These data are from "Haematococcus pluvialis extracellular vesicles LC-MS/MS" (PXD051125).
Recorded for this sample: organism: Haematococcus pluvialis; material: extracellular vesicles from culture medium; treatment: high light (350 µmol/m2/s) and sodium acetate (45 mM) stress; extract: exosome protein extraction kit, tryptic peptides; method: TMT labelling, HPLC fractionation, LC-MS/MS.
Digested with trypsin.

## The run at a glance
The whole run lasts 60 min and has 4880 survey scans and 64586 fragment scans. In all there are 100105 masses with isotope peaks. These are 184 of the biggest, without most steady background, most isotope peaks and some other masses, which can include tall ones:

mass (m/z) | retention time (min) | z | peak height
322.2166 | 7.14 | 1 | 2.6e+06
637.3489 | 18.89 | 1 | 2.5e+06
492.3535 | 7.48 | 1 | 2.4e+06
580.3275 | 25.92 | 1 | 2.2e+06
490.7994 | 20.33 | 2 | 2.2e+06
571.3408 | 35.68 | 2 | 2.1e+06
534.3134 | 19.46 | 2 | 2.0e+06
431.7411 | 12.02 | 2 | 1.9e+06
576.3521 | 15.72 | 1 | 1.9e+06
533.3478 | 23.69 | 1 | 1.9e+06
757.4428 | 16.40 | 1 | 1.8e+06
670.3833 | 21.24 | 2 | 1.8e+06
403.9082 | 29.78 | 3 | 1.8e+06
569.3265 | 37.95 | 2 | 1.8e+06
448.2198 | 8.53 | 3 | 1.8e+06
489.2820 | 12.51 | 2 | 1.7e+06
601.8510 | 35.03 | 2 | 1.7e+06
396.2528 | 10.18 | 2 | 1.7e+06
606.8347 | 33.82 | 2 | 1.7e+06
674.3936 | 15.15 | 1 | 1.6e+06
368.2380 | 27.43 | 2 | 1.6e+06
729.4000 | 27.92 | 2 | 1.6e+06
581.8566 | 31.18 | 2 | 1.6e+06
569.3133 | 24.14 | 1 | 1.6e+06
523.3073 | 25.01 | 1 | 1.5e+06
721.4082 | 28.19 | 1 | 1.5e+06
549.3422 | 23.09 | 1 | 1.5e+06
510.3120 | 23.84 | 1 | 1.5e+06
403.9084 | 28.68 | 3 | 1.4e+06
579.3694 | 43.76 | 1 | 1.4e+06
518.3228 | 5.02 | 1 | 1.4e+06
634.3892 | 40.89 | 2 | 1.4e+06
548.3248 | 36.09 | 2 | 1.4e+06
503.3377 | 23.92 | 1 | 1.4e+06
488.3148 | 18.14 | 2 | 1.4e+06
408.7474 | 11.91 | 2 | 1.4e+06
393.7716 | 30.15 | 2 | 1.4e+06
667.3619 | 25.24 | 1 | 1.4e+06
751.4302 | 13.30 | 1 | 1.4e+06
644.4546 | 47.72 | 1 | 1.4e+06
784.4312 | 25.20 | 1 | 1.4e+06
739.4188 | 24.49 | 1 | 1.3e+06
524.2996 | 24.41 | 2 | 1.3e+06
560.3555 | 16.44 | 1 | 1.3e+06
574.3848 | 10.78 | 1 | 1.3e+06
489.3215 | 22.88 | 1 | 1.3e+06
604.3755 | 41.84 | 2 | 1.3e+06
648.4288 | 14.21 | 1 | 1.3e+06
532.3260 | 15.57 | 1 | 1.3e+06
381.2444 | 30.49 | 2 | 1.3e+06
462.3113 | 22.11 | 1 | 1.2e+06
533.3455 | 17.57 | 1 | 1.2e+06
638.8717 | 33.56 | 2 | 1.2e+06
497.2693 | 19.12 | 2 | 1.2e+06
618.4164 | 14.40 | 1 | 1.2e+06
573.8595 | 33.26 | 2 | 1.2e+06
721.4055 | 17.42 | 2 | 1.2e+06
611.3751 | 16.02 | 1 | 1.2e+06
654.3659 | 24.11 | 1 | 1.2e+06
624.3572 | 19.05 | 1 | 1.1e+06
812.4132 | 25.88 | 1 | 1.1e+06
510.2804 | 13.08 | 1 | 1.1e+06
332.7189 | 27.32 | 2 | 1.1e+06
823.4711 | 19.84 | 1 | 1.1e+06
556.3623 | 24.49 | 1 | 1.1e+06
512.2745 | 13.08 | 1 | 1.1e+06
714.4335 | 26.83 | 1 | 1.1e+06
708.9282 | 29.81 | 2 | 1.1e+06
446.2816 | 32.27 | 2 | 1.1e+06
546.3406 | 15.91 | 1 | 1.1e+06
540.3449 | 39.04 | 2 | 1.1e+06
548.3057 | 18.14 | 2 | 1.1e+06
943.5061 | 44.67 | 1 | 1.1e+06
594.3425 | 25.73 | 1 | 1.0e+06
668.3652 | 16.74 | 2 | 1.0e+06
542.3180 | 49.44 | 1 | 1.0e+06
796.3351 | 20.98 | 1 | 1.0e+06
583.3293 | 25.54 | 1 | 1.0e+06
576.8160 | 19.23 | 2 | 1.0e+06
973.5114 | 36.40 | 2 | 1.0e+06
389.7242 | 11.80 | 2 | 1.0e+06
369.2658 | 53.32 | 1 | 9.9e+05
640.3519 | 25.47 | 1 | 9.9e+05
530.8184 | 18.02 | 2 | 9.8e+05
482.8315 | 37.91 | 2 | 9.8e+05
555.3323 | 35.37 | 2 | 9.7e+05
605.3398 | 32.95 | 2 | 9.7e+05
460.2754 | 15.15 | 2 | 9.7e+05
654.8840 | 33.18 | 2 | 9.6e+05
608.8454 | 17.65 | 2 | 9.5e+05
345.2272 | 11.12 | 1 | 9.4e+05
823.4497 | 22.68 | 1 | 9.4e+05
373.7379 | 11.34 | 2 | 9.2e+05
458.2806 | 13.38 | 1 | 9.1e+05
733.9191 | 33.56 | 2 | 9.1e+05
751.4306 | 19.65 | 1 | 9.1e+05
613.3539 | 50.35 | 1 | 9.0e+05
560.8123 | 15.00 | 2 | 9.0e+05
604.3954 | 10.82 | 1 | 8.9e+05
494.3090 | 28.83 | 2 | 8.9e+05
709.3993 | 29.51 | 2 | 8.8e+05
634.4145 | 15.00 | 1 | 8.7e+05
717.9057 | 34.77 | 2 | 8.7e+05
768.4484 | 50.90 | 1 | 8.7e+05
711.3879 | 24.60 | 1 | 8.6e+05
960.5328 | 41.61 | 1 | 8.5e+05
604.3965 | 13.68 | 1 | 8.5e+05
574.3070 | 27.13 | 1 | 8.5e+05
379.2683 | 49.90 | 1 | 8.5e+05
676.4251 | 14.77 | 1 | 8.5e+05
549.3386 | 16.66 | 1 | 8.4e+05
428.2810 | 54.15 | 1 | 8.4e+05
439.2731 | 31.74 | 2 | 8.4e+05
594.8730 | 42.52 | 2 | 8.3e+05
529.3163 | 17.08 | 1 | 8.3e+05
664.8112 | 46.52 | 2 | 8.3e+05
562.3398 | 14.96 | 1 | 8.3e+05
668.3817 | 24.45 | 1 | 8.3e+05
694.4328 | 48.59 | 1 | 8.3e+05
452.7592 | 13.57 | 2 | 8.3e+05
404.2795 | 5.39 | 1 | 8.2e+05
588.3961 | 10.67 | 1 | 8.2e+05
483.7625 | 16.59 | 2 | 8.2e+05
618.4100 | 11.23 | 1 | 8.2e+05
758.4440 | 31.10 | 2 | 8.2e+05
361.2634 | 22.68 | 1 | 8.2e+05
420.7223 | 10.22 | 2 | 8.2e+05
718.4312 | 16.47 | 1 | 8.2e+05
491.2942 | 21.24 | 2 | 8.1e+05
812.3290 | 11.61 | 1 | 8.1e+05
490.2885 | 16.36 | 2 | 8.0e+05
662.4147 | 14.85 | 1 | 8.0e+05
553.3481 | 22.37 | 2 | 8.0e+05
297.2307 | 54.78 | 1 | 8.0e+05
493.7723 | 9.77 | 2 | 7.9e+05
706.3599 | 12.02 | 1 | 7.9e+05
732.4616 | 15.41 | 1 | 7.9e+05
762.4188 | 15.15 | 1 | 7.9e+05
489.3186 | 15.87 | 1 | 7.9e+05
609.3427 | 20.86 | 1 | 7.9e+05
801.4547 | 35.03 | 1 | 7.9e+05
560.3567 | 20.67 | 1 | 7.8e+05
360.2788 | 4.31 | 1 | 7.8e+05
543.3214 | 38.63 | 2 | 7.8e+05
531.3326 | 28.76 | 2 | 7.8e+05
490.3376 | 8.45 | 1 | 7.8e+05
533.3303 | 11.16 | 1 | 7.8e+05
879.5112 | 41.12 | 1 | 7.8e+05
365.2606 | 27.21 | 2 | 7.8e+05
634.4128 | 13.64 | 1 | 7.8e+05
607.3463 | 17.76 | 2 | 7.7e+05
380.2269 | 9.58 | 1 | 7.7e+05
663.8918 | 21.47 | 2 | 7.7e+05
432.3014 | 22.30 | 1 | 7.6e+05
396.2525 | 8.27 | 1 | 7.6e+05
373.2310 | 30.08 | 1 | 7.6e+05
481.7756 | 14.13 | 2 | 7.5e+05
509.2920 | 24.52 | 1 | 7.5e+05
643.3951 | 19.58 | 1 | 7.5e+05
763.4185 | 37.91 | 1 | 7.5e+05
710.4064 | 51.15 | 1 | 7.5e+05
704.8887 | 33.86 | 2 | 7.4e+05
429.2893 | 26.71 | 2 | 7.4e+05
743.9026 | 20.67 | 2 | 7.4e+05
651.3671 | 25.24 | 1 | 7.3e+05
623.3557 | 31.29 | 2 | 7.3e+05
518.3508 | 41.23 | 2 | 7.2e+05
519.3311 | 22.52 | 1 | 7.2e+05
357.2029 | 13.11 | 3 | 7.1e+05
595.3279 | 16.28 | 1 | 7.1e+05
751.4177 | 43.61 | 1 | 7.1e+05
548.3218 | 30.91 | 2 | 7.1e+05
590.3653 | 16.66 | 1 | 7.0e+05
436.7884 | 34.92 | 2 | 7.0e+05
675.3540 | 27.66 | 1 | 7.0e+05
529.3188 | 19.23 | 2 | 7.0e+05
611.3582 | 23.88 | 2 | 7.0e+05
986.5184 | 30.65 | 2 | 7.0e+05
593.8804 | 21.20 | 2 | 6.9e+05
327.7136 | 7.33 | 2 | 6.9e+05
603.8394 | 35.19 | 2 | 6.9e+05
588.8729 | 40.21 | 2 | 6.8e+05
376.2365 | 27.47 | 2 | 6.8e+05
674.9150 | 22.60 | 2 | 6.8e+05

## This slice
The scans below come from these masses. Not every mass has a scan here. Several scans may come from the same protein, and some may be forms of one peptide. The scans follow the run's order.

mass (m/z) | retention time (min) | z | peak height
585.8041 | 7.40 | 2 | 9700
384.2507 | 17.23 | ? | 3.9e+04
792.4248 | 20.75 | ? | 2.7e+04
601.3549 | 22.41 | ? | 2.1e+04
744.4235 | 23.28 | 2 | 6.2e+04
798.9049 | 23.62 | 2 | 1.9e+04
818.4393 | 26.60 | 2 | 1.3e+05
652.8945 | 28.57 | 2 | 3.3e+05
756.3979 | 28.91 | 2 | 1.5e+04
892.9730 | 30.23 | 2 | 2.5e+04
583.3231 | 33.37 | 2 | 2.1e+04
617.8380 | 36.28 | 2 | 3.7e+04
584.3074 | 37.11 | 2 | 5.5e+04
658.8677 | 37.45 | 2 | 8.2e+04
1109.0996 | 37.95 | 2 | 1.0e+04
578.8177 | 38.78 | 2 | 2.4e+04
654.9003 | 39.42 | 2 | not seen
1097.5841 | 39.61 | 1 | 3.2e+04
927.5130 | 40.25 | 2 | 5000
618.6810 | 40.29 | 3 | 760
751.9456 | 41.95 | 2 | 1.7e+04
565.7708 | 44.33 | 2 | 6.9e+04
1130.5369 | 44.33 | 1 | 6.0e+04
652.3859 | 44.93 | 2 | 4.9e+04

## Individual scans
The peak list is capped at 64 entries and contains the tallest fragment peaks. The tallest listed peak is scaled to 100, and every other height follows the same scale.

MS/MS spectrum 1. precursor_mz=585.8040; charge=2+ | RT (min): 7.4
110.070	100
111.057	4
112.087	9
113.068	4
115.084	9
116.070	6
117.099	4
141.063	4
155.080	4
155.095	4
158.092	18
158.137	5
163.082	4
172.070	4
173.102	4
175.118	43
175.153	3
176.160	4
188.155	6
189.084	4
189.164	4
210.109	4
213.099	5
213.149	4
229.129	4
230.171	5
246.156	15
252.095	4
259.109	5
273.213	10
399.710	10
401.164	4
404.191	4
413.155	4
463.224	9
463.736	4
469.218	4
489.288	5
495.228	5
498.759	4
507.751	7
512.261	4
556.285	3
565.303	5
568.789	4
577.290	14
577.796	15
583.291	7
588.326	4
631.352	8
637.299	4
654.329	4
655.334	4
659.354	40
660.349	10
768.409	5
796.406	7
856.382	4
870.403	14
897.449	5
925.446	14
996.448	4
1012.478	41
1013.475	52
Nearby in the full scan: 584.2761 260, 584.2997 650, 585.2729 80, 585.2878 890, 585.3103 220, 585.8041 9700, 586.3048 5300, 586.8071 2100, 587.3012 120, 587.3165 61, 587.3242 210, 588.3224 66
First choice: (+229.16)-ASEAAHEAR
Probability correct: 99%
Could also be: none found
Assignments: {"y1 +R": 175.118, "y2 +A": 246.156, "y4 +HE": 512.261, "y5 +A": 583.291, "y6 +A": 654.329, "y8 +SE": 870.403, "b4": 588.326, "b5 +A": 659.354, "b6 +H": 796.406, "b7 +E": 925.446, "b7 2+": 463.224, "b8 2+ +A": 498.759, "y1-NH3": 158.092, "y2-NH3": 229.129, "y4-NH3": 495.228, "y6-NH3": 637.299, "a1": 273.213, "a3": 489.288, "precursor-NH3 2+": 577.290, "imm(H)": 110.070, "imm(R-NH3)": 112.087, "whole tag": 230.171, "precursor-NH3 2+ isotope": 577.796}

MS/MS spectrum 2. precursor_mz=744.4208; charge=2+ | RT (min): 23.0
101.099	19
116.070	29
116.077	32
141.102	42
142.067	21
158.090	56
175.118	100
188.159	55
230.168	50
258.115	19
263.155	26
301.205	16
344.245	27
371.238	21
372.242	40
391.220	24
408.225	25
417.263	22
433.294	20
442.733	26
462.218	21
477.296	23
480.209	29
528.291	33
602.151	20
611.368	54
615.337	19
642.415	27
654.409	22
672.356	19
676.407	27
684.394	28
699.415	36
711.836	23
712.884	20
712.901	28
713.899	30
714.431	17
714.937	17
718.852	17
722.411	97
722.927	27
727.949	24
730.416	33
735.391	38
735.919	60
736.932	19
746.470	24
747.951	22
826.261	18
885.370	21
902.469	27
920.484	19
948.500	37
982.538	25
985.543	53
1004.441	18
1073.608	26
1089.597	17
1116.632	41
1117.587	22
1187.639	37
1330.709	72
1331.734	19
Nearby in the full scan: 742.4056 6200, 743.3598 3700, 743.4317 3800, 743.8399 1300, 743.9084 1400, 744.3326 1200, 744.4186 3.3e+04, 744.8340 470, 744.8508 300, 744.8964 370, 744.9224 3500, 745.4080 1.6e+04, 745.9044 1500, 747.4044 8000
First choice: (+229.16)-AAPAASTSVSQLR
Probability correct: 99%
Could also be: none found
Assignments: {"y1 +R": 175.118, "y9": 948.500, "y12 +APA": 1187.639, "b1 +(+229.16)-A": 301.205, "b2 +A": 372.242, "b5 +PAA": 611.368, "b9": 985.543, "y1-NH3": 158.090, "a2": 344.245, "whole tag": 230.168}

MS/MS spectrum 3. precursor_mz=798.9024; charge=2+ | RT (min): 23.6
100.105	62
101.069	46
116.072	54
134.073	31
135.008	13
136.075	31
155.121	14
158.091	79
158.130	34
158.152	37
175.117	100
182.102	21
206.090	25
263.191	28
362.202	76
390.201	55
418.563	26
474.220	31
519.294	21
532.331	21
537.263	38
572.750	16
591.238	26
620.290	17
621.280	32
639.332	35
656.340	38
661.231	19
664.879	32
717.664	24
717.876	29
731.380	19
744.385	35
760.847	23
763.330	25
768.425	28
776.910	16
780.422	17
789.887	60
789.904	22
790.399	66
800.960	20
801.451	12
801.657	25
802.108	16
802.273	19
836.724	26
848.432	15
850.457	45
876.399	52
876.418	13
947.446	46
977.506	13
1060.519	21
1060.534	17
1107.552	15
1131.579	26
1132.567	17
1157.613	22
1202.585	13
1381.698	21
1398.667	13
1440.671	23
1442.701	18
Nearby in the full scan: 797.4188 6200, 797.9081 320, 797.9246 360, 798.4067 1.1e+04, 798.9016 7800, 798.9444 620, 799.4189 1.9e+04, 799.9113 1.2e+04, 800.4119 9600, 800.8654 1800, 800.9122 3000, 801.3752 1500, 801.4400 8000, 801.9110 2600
First choice: (+229.16)-C(+57.02)TEQQAIAAGYR
Probability correct: 99%
Could also be: none found
Assignments: {"y1 +R": 175.117, "y9": 977.506, "b1 +(+229.16)-C(+57.02)": 390.201, "b3 +TE": 620.290, "b5 +QQ": 876.399, "b6 +A": 947.446, "b7 +I": 1060.534, "b8 +A": 1131.579, "b9 +A": 1202.585, "y1-NH3": 158.091, "a1": 362.202, "precursor-H2O 2+": 789.904, "precursor-NH3 2+": 790.399, "imm(Y)": 136.075}

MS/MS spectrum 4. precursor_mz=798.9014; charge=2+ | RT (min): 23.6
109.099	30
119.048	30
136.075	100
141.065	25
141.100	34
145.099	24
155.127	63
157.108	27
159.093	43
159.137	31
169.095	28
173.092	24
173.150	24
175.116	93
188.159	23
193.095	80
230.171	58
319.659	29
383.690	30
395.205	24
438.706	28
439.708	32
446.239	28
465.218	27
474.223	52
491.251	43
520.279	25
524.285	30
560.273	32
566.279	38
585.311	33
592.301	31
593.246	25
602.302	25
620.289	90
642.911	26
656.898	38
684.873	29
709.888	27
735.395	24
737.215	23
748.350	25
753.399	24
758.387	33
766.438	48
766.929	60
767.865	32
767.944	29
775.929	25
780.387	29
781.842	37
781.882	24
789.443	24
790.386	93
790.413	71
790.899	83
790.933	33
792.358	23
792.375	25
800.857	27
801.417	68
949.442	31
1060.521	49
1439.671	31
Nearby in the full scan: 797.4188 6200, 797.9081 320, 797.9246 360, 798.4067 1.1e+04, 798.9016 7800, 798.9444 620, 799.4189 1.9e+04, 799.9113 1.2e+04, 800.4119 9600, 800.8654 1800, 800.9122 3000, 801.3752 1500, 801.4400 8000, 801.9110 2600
The same precursor as scan 3 and at about the same time. The peaks in common include that scan's b3, b7 and y1.
First choice: (+229.16)-C(+57.02)TEQQAIAAGYR
Probability correct: 99%
Could also be: none found
Assignments: {"y1 +R": 175.116, "y3 +GY": 395.205, "b2 +(+229.16)-C(+57.02)T": 491.251, "b3 +E": 620.289, "b4 +Q": 748.350, "b7 +QAI": 1060.521, "y1-H2O": 157.108, "a3": 592.301, "precursor-NH3 2+": 790.386, "imm(Y)": 136.075, "whole tag": 230.171}

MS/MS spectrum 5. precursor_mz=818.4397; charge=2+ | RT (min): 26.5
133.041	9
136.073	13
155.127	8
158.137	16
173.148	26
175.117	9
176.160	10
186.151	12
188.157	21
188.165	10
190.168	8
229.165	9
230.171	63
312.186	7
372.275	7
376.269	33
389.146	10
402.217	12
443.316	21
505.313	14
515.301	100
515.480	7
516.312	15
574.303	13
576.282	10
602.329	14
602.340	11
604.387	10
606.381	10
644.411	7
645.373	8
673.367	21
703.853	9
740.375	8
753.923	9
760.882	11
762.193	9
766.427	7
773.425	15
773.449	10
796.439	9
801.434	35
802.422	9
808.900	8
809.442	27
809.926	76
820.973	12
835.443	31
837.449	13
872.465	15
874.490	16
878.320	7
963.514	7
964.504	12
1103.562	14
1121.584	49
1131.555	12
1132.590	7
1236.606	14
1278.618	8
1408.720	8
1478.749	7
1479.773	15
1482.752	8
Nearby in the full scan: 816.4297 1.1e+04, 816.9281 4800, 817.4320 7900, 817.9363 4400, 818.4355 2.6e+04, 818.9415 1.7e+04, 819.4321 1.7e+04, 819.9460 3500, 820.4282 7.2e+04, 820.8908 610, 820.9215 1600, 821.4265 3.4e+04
First choice: (+229.16)-GLDSAQAC(+57.02)VEK(+229.16)
Probability correct: 99%
Could also be: none found
Assignments: {"y1 +K(+229.16)": 376.269, "y2 +E": 505.313, "y3 +V": 604.387, "y5 +AC(+57.02)": 835.443, "y6 +Q": 963.514, "y8 +SA": 1121.584, "y9 +D": 1236.606, "b3 +(+229.16)-GLD": 515.301, "b4 +S": 602.340, "b5 +A": 673.367, "b6 +Q": 801.434, "b7 +A": 872.465, "b9 +C(+57.02)V": 1131.555, "y8-H2O": 1103.562, "a2": 372.275, "a5": 645.373, "precursor-H2O 2+": 809.442, "precursor-NH3 2+": 809.926, "int. C(+57.02)VE": 389.146, "imm(C(cam))": 133.041, "whole tag": 230.171}

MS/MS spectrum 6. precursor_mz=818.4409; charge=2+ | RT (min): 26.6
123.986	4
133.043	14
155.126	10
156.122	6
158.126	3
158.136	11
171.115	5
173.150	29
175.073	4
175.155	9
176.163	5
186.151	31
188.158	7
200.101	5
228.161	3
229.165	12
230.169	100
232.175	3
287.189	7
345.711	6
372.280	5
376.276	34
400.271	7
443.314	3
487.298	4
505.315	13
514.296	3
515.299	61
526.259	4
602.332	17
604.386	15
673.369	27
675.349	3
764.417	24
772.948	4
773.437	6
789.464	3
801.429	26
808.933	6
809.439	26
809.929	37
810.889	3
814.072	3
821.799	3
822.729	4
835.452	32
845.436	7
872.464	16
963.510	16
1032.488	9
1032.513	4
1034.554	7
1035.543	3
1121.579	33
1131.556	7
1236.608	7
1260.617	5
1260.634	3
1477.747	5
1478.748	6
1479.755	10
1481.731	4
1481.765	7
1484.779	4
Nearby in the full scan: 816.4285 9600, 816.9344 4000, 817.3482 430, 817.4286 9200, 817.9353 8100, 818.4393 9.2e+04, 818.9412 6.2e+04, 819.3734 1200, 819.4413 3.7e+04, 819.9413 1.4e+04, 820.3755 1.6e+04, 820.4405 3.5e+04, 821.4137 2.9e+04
The same precursor as scan 5 and at about the same time. The peaks in common include scan 5's b9, y1, y2, y3, y5, y6, y8 and y9.
First choice: (+229.16)-GLDSAQAC(+57.02)VEK(+229.16)
Probability correct: 99%
Could also be: none found
Assignments: {"y1 +K(+229.16)": 376.276, "y2 +E": 505.315, "y3 +V": 604.386, "y4 +C(+57.02)": 764.417, "y5 +A": 835.452, "y6 +Q": 963.510, "y7 +A": 1034.554, "y8 +S": 1121.579, "y9 +D": 1236.608, "y10 2+ +L": 675.349, "b1 +(+229.16)-G": 287.189, "b2 +L": 400.271, "b3 +D": 515.299, "b4 +S": 602.332, "b5 +A": 673.369, "b6 +Q": 801.429, "b7 +A": 872.464, "b8 +C(+57.02)": 1032.488, "b9 +V": 1131.556, "b10 +E": 1260.617, "a2": 372.280, "a6": 773.437, "precursor-H2O 2+": 809.439, "precursor-NH3 2+": 809.929, "int. AQ": 200.101, "imm(C(cam))": 133.043, "whole tag": 230.169}

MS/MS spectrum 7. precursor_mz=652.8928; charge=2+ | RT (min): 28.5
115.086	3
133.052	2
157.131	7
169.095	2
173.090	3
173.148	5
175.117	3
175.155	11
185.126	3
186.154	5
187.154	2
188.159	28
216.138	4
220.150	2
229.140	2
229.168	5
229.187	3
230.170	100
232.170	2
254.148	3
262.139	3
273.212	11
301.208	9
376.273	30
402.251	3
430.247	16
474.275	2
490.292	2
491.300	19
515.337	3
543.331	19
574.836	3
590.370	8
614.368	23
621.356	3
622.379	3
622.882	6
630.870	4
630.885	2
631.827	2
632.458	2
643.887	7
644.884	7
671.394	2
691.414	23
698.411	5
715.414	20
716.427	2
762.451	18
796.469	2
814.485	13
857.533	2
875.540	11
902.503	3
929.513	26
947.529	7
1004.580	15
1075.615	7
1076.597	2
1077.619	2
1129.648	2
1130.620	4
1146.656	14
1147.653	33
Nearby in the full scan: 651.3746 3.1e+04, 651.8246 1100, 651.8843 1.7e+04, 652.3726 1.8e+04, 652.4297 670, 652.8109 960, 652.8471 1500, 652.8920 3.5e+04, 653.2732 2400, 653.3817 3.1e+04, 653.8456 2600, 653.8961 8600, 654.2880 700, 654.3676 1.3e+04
First choice: (+229.16)-AELATVDK(+229.16)
Probability correct: 99%
Could also be: none found
Assignments: {"y1 +K(+229.16)": 376.273, "y2 +D": 491.300, "y3 +V": 590.370, "y4 +T": 691.414, "y5 +A": 762.451, "y6 +L": 875.540, "y7 +E": 1004.580, "b1 +(+229.16)-A": 301.208, "b2 +E": 430.247, "b3 +L": 543.331, "b4 +A": 614.368, "b5 +T": 715.414, "b6 +V": 814.485, "b7 +D": 929.513, "y2-NH3": 474.275, "y6-H2O": 857.533, "b6-H2O": 796.469, "a1": 273.212, "a2": 402.251, "a3": 515.337, "precursor-H2O 2+": 643.887, "int. AT": 173.090, "int. LA": 185.126, "whole tag": 230.170}

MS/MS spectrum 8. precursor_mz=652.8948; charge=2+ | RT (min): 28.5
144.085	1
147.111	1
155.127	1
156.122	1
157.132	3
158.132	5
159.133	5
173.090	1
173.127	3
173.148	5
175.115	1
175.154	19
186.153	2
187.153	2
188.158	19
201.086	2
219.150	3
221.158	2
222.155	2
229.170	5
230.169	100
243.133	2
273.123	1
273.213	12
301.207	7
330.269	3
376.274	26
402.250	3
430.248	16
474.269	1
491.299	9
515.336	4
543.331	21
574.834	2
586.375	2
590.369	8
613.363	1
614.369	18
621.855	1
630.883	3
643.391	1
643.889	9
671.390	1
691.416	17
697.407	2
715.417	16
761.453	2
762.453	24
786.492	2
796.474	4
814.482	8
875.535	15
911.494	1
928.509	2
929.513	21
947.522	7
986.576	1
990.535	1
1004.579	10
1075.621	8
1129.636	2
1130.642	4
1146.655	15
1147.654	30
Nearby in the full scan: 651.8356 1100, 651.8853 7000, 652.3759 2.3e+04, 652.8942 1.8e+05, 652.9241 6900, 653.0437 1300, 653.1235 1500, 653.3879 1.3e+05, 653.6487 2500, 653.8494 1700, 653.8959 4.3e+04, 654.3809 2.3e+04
The same precursor as scan 7 and at about the same time. Recurring here: that scan's b7, y1, y2, y3, y4, y5, y6 and y7.
First choice: (+229.16)-AELATVDK(+229.16)
Probability correct: 99%
Could also be: none found
Assignments: {"y1 +K(+229.16)": 376.274, "y2 +D": 491.299, "y3 +V": 590.369, "y4 +T": 691.416, "y5 +A": 762.453, "y6 +L": 875.535, "y7 +E": 1004.579, "b1 +(+229.16)-A": 301.207, "b2 +E": 430.248, "b3 +L": 543.331, "b4 +A": 614.369, "b5 +T": 715.417, "b6 +V": 814.482, "b7 +D": 929.513, "y2-NH3": 474.269, "y7-H2O": 986.576, "b5-H2O": 697.407, "b6-H2O": 796.474, "b7-H2O": 911.494, "a1": 273.213, "a2": 402.250, "a3": 515.336, "a4": 586.375, "a6": 786.492, "precursor-H2O 2+": 643.889, "int. AT": 173.090, "int. EL": 243.133, "whole tag": 230.169}

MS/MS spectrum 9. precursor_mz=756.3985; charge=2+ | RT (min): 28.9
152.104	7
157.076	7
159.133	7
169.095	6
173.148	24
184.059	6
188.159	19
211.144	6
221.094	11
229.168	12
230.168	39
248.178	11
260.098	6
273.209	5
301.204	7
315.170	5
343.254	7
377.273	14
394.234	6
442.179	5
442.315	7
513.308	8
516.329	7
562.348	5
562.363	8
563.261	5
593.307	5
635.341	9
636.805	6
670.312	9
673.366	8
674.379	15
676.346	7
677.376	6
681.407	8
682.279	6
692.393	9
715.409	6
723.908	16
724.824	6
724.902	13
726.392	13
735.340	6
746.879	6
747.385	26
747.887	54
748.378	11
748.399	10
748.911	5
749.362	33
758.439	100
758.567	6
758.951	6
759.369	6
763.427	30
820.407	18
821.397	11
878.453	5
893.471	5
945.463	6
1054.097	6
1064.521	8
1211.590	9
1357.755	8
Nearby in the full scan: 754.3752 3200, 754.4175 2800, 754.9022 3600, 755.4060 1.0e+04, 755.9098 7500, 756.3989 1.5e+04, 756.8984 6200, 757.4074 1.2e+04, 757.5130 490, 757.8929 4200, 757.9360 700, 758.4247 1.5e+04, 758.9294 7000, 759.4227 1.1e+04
First choice: no reliable match

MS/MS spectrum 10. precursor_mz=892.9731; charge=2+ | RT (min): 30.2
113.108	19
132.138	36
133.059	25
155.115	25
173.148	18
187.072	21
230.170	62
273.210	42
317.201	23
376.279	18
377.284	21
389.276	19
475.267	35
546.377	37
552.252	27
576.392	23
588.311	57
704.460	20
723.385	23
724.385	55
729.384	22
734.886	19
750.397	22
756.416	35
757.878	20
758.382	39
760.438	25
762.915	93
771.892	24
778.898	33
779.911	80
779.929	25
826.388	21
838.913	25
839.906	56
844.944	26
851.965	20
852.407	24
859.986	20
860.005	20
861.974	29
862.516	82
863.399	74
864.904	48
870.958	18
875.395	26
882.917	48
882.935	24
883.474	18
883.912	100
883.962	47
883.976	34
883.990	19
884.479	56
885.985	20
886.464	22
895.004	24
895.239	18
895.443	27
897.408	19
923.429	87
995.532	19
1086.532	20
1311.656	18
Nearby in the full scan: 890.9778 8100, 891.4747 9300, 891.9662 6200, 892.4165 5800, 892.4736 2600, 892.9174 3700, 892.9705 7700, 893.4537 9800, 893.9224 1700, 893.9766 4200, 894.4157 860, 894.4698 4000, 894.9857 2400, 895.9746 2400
First choice: (+229.16)-SASFGEDGTGTGIK(+229.16)
Probability correct: 60%
Could also be: anything else [40%]
Assignments: {"y1 +K(+229.16)": 376.279, "y3 +GI": 546.377, "y5 +GT": 704.460, "y7 +GT": 862.516, "y13 2+": 734.886, "b1 +(+229.16)-S": 317.201, "b3 +AS": 475.267, "b7": 923.429, "precursor-H2O 2+": 883.976, "precursor-NH3 2+": 884.479, "whole tag": 230.170}

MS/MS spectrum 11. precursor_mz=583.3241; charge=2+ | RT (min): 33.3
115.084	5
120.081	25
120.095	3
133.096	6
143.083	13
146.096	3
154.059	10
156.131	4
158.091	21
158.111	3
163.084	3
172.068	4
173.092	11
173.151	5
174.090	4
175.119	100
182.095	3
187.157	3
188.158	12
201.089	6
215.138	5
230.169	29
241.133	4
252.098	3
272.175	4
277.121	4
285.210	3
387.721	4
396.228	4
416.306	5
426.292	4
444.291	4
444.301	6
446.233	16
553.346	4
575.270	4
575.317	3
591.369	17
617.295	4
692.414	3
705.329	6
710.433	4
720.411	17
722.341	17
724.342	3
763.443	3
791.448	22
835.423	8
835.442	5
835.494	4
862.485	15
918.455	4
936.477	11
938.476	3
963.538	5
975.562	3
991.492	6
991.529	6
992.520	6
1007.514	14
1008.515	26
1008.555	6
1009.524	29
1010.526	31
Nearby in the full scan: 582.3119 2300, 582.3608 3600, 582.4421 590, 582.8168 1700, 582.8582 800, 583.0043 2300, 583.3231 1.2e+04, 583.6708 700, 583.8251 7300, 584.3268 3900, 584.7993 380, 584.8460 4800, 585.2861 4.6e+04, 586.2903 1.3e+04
First choice: (+229.16)-TIFEAAER
Probability correct: 99%
Could also be: none found
Assignments: {"y1 +R": 175.119, "y4 +AAE": 446.233, "y6 +FE": 722.341, "y7 +I": 835.423, "b2 +(+229.16)-TI": 444.301, "b3 +F": 591.369, "b4 +E": 720.411, "b5 +A": 791.448, "b6 +A": 862.485, "b7 +E": 991.529, "y1-NH3": 158.091, "b2-H2O": 426.292, "a2": 416.306, "a4": 692.414, "a7": 963.538, "int. AA": 143.083, "int. EA-CO": 173.092, "int. EA": 201.089, "imm(F)": 120.081, "whole tag": 230.169}

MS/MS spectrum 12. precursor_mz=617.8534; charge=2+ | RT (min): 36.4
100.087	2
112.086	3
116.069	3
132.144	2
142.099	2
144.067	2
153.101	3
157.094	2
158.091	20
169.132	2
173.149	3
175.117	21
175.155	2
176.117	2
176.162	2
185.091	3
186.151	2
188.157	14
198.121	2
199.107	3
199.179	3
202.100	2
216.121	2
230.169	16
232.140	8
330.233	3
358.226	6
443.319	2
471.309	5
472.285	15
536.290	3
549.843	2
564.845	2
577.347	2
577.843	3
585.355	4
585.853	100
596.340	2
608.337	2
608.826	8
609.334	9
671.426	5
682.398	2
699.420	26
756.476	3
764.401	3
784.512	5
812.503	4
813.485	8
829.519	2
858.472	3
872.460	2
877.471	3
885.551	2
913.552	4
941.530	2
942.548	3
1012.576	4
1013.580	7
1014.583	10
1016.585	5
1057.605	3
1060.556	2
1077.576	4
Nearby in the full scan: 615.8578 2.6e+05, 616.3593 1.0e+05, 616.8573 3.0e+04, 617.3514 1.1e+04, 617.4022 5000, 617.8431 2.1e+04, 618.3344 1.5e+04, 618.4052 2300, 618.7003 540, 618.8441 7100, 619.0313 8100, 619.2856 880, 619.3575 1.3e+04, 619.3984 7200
First choice: (+229.16)-QLLDITM(+15.99)R
Probability correct: 99%
Could also be: none found
Assignments: {"y1 +R": 175.117, "y4 +ITM(+15.99)": 536.290, "y6 +LD": 764.401, "y7 +L": 877.471, "b1 +(+229.16)-Q": 358.226, "b2 +L": 471.309, "b4 +LD": 699.420, "b5 +I": 812.503, "b6 +T": 913.552, "y1-NH3": 158.091, "y4-CH4SO": 472.285, "b4-NH3": 682.398, "a1": 330.233, "a2": 443.319, "a4": 671.426, "a5": 784.512, "a6": 885.551, "precursor-CH4SO 2+": 585.853, "precursor-NH3 2+": 609.334, "imm(R-NH3)": 112.086, "whole tag": 230.169}

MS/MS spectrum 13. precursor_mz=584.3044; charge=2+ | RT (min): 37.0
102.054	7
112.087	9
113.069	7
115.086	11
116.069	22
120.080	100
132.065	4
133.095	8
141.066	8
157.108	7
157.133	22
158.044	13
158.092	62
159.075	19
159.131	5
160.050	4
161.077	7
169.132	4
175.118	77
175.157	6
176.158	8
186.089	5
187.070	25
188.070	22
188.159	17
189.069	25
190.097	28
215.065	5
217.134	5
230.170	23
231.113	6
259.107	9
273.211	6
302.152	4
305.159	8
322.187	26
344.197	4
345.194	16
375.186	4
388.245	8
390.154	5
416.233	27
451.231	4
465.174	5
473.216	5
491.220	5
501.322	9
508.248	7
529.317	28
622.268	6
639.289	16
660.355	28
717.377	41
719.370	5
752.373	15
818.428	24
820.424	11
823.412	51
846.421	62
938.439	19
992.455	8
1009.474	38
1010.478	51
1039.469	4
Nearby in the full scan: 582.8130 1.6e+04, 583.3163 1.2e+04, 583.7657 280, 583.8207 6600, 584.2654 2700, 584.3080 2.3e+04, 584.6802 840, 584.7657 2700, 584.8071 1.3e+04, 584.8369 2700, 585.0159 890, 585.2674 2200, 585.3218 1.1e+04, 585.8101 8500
First choice: (+229.16)-DAIMGEFR
Probability correct: 99%
Could also be: none found
Assignments: {"y1 +R": 175.118, "y2 +F": 322.187, "y3 +E": 451.231, "y4 +G": 508.248, "y5 +M": 639.289, "y6 +I": 752.373, "y7 +A": 823.412, "b1 +(+229.16)-D": 345.194, "b2 +A": 416.233, "b3 +I": 529.317, "b4 +M": 660.355, "b5 +G": 717.377, "b6 +E": 846.421, "y1-H2O": 157.108, "y1-NH3": 158.092, "y2-NH3": 305.159, "y4-NH3": 491.220, "y5-NH3": 622.268, "a3": 501.322, "a6": 818.428, "int. GE-CO": 159.075, "int. GE": 187.070, "int. MG": 189.069, "int. IMG": 302.152, "imm(E)": 102.054, "imm(R-NH3)": 112.087, "imm(F)": 120.080, "whole tag": 230.170}

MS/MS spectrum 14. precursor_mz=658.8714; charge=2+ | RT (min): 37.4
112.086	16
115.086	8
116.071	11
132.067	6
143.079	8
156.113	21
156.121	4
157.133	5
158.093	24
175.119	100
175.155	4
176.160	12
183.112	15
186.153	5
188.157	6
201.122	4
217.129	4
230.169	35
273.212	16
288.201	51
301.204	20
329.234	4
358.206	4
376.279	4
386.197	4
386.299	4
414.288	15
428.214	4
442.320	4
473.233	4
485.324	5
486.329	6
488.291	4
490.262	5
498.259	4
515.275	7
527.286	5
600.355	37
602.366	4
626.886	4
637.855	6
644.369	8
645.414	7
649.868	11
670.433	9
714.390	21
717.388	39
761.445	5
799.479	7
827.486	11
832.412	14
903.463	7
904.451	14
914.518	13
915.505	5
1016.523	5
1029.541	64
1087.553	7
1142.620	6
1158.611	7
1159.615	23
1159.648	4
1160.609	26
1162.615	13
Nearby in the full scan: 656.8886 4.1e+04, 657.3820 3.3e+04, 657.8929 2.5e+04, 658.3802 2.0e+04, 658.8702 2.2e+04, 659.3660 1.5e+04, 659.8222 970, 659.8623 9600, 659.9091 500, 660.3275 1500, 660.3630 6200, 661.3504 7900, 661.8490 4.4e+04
First choice: (+229.16)-ALADNLSDLR
Probability correct: 99%
Could also be: none found
Assignments: {"y1 +R": 175.119, "y2 +L": 288.201, "y4 +SD": 490.262, "y6 +NL": 717.388, "y7 +D": 832.412, "y8 +A": 903.463, "y9 +L": 1016.523, "b1 +(+229.16)-A": 301.204, "b2 +L": 414.288, "b3 +A": 485.324, "b4 +D": 600.355, "b5 +N": 714.390, "b6 +L": 827.486, "b7 +S": 914.518, "b8 +D": 1029.541, "b9 +L": 1142.620, "y1-NH3": 158.093, "y3-NH3": 386.197, "y4-NH3": 473.233, "a1": 273.212, "a2": 386.299, "precursor-H2O 2+": 649.868, "int. LS-H2O": 183.112, "int. LS": 201.122, "imm(R-NH3)": 112.086, "whole tag": 230.169}

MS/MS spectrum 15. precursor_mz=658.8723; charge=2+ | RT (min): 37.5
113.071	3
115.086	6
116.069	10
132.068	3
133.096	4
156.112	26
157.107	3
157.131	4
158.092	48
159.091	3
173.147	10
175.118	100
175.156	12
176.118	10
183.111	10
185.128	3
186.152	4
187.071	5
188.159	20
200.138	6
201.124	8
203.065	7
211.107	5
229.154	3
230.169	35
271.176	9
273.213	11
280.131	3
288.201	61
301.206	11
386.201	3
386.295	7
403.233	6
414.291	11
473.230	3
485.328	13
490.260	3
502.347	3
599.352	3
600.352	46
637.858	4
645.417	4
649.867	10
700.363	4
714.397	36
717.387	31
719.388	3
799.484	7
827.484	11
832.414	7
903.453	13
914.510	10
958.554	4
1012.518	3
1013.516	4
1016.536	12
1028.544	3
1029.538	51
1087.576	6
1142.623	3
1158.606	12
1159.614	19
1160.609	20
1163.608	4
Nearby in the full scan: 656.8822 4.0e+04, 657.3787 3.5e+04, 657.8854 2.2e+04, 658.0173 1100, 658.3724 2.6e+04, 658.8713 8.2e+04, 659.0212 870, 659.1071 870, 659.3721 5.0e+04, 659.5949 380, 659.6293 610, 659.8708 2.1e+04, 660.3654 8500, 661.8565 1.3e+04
The same precursor as scan 14 and at about the same time. Recurring here: scan 14's b9, y1, y2, y4, y6, y7, y8 and y9.
First choice: (+229.16)-ALADNLSDLR
Probability correct: 99%
Could also be: none found
Assignments: {"y1 +R": 175.118, "y2 +L": 288.201, "y3 +D": 403.233, "y4 +S": 490.260, "y6 +NL": 717.387, "y7 +D": 832.414, "y8 +A": 903.453, "y9 +L": 1016.536, "b1 +(+229.16)-A": 301.206, "b2 +L": 414.291, "b3 +A": 485.328, "b4 +D": 600.352, "b5 +N": 714.397, "b6 +L": 827.484, "b7 +S": 914.510, "b8 +D": 1029.538, "b9 +L": 1142.623, "y1-H2O": 157.107, "y1-NH3": 158.092, "y2-NH3": 271.176, "y3-NH3": 386.201, "y4-NH3": 473.230, "y6-NH3": 700.363, "b8-NH3": 1012.518, "a1": 273.213, "a2": 386.295, "a6": 799.484, "precursor-H2O 2+": 649.867, "int. LS-H2O": 183.111, "int. LA": 185.128, "int. AD": 187.071, "int. LS": 201.124, "int. SD": 203.065, "whole tag": 230.169, "b8-NH3 isotope": 1013.516}

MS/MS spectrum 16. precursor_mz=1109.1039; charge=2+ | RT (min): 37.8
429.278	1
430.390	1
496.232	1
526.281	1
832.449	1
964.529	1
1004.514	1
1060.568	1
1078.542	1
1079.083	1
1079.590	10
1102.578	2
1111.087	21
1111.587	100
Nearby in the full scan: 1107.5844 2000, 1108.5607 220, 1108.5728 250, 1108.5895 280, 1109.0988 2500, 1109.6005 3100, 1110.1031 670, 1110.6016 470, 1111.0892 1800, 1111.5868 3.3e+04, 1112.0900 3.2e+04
First choice: (+229.16)-SDSLTVVETPPGIDSNK(+229.16)
Probability correct: 60%
Could also be: anything else [40%]
Assignments: {"b6": 832.449, "b8 +VE": 1060.568}

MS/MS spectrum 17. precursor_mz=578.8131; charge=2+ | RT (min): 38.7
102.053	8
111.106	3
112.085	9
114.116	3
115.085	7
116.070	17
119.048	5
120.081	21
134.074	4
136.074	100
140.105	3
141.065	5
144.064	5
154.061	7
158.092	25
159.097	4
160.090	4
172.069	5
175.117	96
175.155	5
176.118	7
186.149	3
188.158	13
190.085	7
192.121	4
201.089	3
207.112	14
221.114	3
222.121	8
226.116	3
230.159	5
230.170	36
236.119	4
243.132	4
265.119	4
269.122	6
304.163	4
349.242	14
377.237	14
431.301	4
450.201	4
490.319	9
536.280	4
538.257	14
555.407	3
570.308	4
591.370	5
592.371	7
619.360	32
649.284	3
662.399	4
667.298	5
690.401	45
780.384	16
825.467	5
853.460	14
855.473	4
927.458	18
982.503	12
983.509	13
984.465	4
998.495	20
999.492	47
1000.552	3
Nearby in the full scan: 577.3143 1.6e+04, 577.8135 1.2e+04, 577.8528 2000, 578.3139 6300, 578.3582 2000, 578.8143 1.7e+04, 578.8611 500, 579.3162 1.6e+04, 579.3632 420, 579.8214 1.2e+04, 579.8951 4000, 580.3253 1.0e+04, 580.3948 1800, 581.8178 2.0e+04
First choice: (+229.16)-FLEAYER
Probability correct: 99%
Could also be: none found
Assignments: {"y1 +R": 175.117, "y2 +E": 304.163, "y4 +AY": 538.257, "y5 +E": 667.298, "y6 +L": 780.384, "b1 +(+229.16)-F": 377.237, "b2 +L": 490.319, "b3 +E": 619.360, "b4 +A": 690.401, "b5 +Y": 853.460, "b6 +E": 982.503, "y1-NH3": 158.092, "y3-NH3": 450.201, "y5-H2O": 649.284, "a1": 349.242, "a3": 591.370, "a4": 662.399, "a5": 825.467, "int. LE": 243.132, "imm(E)": 102.053, "imm(R-NH3)": 112.085, "imm(F)": 120.081, "imm(Y)": 136.074, "whole tag": 230.170, "y1-NH3 isotope": 159.097, "b6 isotope": 983.509}

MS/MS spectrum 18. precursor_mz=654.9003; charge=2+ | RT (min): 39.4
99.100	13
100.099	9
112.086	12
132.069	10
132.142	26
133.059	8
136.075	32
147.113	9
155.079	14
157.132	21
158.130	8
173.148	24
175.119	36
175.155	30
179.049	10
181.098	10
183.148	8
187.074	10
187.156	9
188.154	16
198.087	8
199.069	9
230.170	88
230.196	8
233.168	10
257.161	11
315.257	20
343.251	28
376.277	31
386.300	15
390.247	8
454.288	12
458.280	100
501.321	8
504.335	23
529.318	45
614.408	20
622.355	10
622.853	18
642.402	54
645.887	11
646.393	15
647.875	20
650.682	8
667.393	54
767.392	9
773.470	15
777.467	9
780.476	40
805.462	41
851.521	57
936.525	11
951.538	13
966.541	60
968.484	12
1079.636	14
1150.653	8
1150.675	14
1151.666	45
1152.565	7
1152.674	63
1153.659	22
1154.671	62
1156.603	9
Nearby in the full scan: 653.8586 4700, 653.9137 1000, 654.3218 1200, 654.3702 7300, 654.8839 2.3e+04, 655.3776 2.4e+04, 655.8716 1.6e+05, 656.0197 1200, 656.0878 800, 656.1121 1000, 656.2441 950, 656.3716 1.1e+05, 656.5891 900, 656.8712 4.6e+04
First choice: (+229.16)-LDALYQK(+229.16)
Probability correct: 99%
Could also be: none found
Assignments: {"y1 +K(+229.16)": 376.277, "y2 +Q": 504.335, "y3 +Y": 667.393, "y4 +L": 780.476, "y5 +A": 851.521, "y6 +D": 966.541, "b1 +(+229.16)-L": 343.251, "b2 +D": 458.280, "b3 +A": 529.318, "b4 +L": 642.402, "b5 +Y": 805.462, "a1": 315.257, "a3": 501.321, "a4": 614.408, "a5": 777.467, "precursor-H2O 2+": 645.887, "precursor-NH3 2+": 646.393, "imm(Y)": 136.075, "whole tag": 230.170}

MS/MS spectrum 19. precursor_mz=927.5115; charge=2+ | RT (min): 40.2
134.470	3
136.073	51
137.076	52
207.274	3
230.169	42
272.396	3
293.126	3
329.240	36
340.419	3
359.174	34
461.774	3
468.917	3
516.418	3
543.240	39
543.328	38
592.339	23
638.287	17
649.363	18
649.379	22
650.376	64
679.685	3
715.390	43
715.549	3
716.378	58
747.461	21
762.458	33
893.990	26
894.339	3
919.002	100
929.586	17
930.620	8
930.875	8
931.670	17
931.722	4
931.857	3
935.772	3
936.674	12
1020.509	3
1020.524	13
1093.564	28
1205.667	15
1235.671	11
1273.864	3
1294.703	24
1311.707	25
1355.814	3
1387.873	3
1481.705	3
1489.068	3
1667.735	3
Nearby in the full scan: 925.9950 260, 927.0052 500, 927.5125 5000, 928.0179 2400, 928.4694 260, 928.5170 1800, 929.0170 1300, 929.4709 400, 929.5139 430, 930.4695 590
First choice: (+229.16)-VVDGDTLYIGSEK(+229.16)
Probability correct: 98%
Could also be: none found
Assignments: {"y3 +SEK(+229.16)": 592.339, "y4 +G": 649.379, "y5 +I": 762.458, "y10": 1311.707, "b1 +(+229.16)-V": 329.240, "b3 +VD": 543.328, "b5 +GD": 715.390, "b9": 1205.667, "precursor-NH3 2+": 919.002, "imm(Y)": 136.073, "whole tag": 230.169}

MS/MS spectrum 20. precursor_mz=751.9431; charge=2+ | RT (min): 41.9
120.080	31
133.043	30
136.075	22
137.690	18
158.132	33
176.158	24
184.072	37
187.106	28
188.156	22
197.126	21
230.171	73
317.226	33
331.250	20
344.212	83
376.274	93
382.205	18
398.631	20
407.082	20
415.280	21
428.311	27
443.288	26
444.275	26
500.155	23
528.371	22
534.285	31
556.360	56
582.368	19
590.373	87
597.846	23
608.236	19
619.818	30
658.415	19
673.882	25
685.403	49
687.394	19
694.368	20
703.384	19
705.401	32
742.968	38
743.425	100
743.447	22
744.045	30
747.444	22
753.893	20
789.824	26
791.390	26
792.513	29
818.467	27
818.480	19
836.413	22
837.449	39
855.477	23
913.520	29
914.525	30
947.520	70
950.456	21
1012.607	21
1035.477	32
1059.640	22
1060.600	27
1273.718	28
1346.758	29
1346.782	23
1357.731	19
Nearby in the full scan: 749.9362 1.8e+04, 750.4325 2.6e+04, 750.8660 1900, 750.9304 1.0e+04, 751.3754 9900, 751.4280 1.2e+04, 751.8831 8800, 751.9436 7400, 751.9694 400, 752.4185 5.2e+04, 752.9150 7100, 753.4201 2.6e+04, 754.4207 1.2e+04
First choice: (+229.16)-NVLELDVDK(+229.16)
Probability correct: 99%
Could also be: none found
Assignments: {"y1 +K(+229.16)": 376.274, "y3 +VD": 590.373, "y4 +D": 705.401, "y5 +L": 818.480, "y6 +E": 947.520, "y7 +L": 1060.600, "b1 +(+229.16)-N": 344.212, "b2 +V": 443.288, "b3 +L": 556.360, "b4 +E": 685.403, "b6 +LD": 913.520, "b7 +V": 1012.607, "y4-H2O": 687.394, "a2": 415.280, "a3": 528.371, "precursor-NH3 2+": 743.425, "whole tag": 230.171, "b6 isotope": 914.525}

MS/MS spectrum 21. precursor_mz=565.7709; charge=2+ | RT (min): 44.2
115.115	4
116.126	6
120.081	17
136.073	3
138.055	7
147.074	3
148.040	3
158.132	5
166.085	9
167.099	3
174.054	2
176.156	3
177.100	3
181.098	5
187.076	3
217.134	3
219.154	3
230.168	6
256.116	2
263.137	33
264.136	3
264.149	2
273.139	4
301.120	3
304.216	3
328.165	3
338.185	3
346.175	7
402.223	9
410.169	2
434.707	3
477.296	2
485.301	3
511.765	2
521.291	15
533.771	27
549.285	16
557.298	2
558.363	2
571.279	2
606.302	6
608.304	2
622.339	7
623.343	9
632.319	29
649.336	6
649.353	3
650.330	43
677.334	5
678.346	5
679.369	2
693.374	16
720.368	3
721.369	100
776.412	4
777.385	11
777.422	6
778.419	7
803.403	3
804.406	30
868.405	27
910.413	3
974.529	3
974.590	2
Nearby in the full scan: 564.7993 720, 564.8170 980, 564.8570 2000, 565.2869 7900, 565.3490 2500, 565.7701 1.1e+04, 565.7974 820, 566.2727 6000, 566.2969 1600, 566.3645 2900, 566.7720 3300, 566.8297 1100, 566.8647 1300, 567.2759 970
First choice: (+229.16)-GDFTAM(+15.99)PF
Probability correct: 99%
Could also be: none found
Assignments: {"y1 +F": 166.085, "y2 +P": 263.137, "y3 +M(+15.99)": 410.169, "b2 +(+229.16)-GD": 402.223, "b3 +F": 549.285, "b4 +T": 650.330, "b5 +A": 721.369, "b6 +M(+15.99)": 868.405, "y3-CH4SO": 346.175, "b4-H2O": 632.319, "b6-CH4SO": 804.406, "a3": 521.291, "a4": 622.339, "a5": 693.374, "precursor-CH4SO 2+": 533.771, "imm(F)": 120.081, "whole tag": 230.168}

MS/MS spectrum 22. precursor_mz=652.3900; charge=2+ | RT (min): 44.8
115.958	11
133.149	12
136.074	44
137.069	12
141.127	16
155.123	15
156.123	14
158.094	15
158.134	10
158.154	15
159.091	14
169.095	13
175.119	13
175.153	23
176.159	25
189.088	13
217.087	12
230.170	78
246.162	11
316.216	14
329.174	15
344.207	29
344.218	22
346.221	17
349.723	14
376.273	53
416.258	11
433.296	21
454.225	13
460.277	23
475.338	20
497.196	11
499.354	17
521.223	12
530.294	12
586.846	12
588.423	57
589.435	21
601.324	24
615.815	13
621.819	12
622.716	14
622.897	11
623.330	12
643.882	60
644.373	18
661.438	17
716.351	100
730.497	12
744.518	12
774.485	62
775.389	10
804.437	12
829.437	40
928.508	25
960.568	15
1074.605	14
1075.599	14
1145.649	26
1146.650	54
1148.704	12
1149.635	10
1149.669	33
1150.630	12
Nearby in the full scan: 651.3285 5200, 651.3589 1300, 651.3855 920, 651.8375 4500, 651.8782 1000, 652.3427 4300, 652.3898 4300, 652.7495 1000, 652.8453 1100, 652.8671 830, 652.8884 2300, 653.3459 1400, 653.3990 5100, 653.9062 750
First choice: (+229.16)-NWADLVK(+229.16)
Probability correct: 95%
Could also be: none found
Assignments: {"y1 +K(+229.16)": 376.273, "y2 +V": 475.338, "y3 +L": 588.423, "y5 +AD": 774.485, "y6 +W": 960.568, "b1 +(+229.16)-N": 344.218, "b2 +W": 530.294, "b3 +A": 601.324, "b4 +D": 716.351, "b5 +L": 829.437, "b6 +V": 928.508, "a1": 316.216, "precursor-NH3 2+": 643.882, "imm(W)": 159.091, "whole tag": 230.170}

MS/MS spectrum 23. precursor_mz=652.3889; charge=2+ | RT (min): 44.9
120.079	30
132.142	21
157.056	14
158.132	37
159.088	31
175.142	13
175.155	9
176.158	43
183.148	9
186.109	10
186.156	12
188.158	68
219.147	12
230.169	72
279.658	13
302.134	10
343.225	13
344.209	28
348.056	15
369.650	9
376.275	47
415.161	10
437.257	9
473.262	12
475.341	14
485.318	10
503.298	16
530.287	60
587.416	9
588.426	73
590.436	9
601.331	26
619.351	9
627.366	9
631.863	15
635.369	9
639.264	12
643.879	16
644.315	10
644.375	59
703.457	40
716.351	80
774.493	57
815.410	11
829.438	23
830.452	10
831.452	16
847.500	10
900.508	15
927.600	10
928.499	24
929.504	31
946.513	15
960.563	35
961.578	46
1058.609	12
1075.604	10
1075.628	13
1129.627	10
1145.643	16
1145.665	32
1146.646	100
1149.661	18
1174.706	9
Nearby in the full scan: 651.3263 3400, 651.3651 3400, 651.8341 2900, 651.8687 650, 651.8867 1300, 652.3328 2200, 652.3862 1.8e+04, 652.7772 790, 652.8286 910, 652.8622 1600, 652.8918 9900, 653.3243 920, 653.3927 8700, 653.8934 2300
Same precursor as scan 22 and at about the same time. The peaks in common include that scan's b4, b5, b6, y1, y2, y3, y5 and y6.
First choice: (+229.16)-NWADLVK(+229.16)
Probability correct: 99%
Could also be: none found
Assignments: {"y1 +K(+229.16)": 376.275, "y2 +V": 475.341, "y3 +L": 588.426, "y4 +D": 703.457, "y5 +A": 774.493, "y6 +W": 960.563, "b1 +(+229.16)-N": 344.209, "b2 +W": 530.287, "b3 +A": 601.331, "b4 +D": 716.351, "b5 +L": 829.438, "b6 +V": 928.499, "y4-H2O 2+": 343.225, "a6": 900.508, "precursor-NH3 2+": 643.879, "imm(W)": 159.088, "whole tag": 230.169}

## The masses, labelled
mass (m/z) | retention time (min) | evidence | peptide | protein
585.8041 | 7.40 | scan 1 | (+229.16)-ASEAAHEAR | Methyltransferase (A0A699ZQI4)
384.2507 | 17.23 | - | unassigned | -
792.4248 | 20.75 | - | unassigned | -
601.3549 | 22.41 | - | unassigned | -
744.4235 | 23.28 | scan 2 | (+229.16)-AAPAASTSVSQLR | Dihydrolipoamide acetyltransferase component of pyruvate dehydrogenase complex (A0A699YLE8)
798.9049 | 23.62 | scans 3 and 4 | (+229.16)-C(+57.02)TEQQAIAAGYR | High light-induced nuclease (A0A699YJ00)
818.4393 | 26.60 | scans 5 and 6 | (+229.16)-GLDSAQAC(+57.02)VEK(+229.16) | Methyltransferase (A0A699ZQI4)
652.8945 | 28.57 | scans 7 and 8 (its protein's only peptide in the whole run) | (+229.16)-AELATVDK(+229.16) | Ferritin (A0A699Z3W2) (rests on one peptide)
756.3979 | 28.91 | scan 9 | unassigned | -
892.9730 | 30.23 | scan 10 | (+229.16)-SASFGEDGTGTGIK(+229.16) (uncertain) | Methyltransferase (A0A699ZQI4), if the peptide is right
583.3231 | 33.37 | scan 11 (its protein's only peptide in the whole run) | (+229.16)-TIFEAAER | ANK_REP_REGION domain-containing protein (A0A699YIR2) (rests on one peptide)
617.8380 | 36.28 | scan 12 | (+229.16)-QLLDITM(+15.99)R | RNA helicase (A0A699Y5U8)
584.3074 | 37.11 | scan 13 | (+229.16)-DAIMGEFR | RNA helicase (A0A699Y5U8)
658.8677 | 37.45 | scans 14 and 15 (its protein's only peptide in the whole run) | (+229.16)-ALADNLSDLR | Hydantoinase B/oxoprolinase domain-containing protein (A0A699Z3C0) (rests on one peptide)
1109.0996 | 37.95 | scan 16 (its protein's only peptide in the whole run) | (+229.16)-SDSLTVVETPPGIDSNK(+229.16) (uncertain) | Aminotran_5 domain-containing protein (A0A699YUX3), if the peptide is right (rests on one peptide)
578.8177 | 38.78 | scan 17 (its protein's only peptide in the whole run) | (+229.16)-FLEAYER | Phosphodiesterase (A0A699YSP6) (rests on one peptide)
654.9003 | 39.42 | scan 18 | (+229.16)-LDALYQK(+229.16) | Dihydrolipoamide acetyltransferase component of pyruvate dehydrogenase complex (A0A699YLE8)
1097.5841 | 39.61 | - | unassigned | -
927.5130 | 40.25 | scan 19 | (+229.16)-VVDGDTLYIGSEK(+229.16) | High light-induced nuclease (A0A699YJ00)
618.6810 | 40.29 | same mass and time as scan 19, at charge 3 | (+229.16)-VVDGDTLYIGSEK(+229.16) | High light-induced nuclease (A0A699YJ00)
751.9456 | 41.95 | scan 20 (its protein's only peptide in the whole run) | (+229.16)-NVLELDVDK(+229.16) | LYR motif-containing protein 4B (A0A699ZQI7) (rests on one peptide)
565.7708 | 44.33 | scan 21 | (+229.16)-GDFTAM(+15.99)PF | Methyltransferase (A0A699ZQI4)
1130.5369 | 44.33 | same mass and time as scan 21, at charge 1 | (+229.16)-GDFTAM(+15.99)PF | Methyltransferase (A0A699ZQI4)
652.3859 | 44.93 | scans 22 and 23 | (+229.16)-NWADLVK(+229.16) | Dihydrolipoamide acetyltransferase component of pyruvate dehydrogenase complex (A0A699YLE8)

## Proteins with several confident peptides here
- Scans 1, 5, 6 and 21: 3 peptides of Methyltransferase (HaLaN_18207, A0A699ZQI4, Haematococcus lacustris). These scans cover residues 13-23, 135-143 and 209-216 of its 388 residues. Scan 10 may belong here too.
- Scans 2, 18, 22 and 23: 3 peptides of Dihydrolipoamide acetyltransferase component of pyruvate dehydrogenase complex (HaLaN_06535, A0A699YLE8, Haematococcus lacustris). These scans cover residues 74-86, 123-129 and 204-210 of its 299 residues.
- Scans 3, 4 and 19: 2 peptides of High light-induced nuclease (HaLaN_02746, A0A699YJ00, Haematococcus lacustris). These scans cover residues 85-97 and 267-278 of its 297 residues.
- Scans 12 and 13: 2 peptides of RNA helicase (HaLaN_00088, A0A699Y5U8, Haematococcus lacustris). These scans cover residues 86-93 and 306-313 of its 400 residues.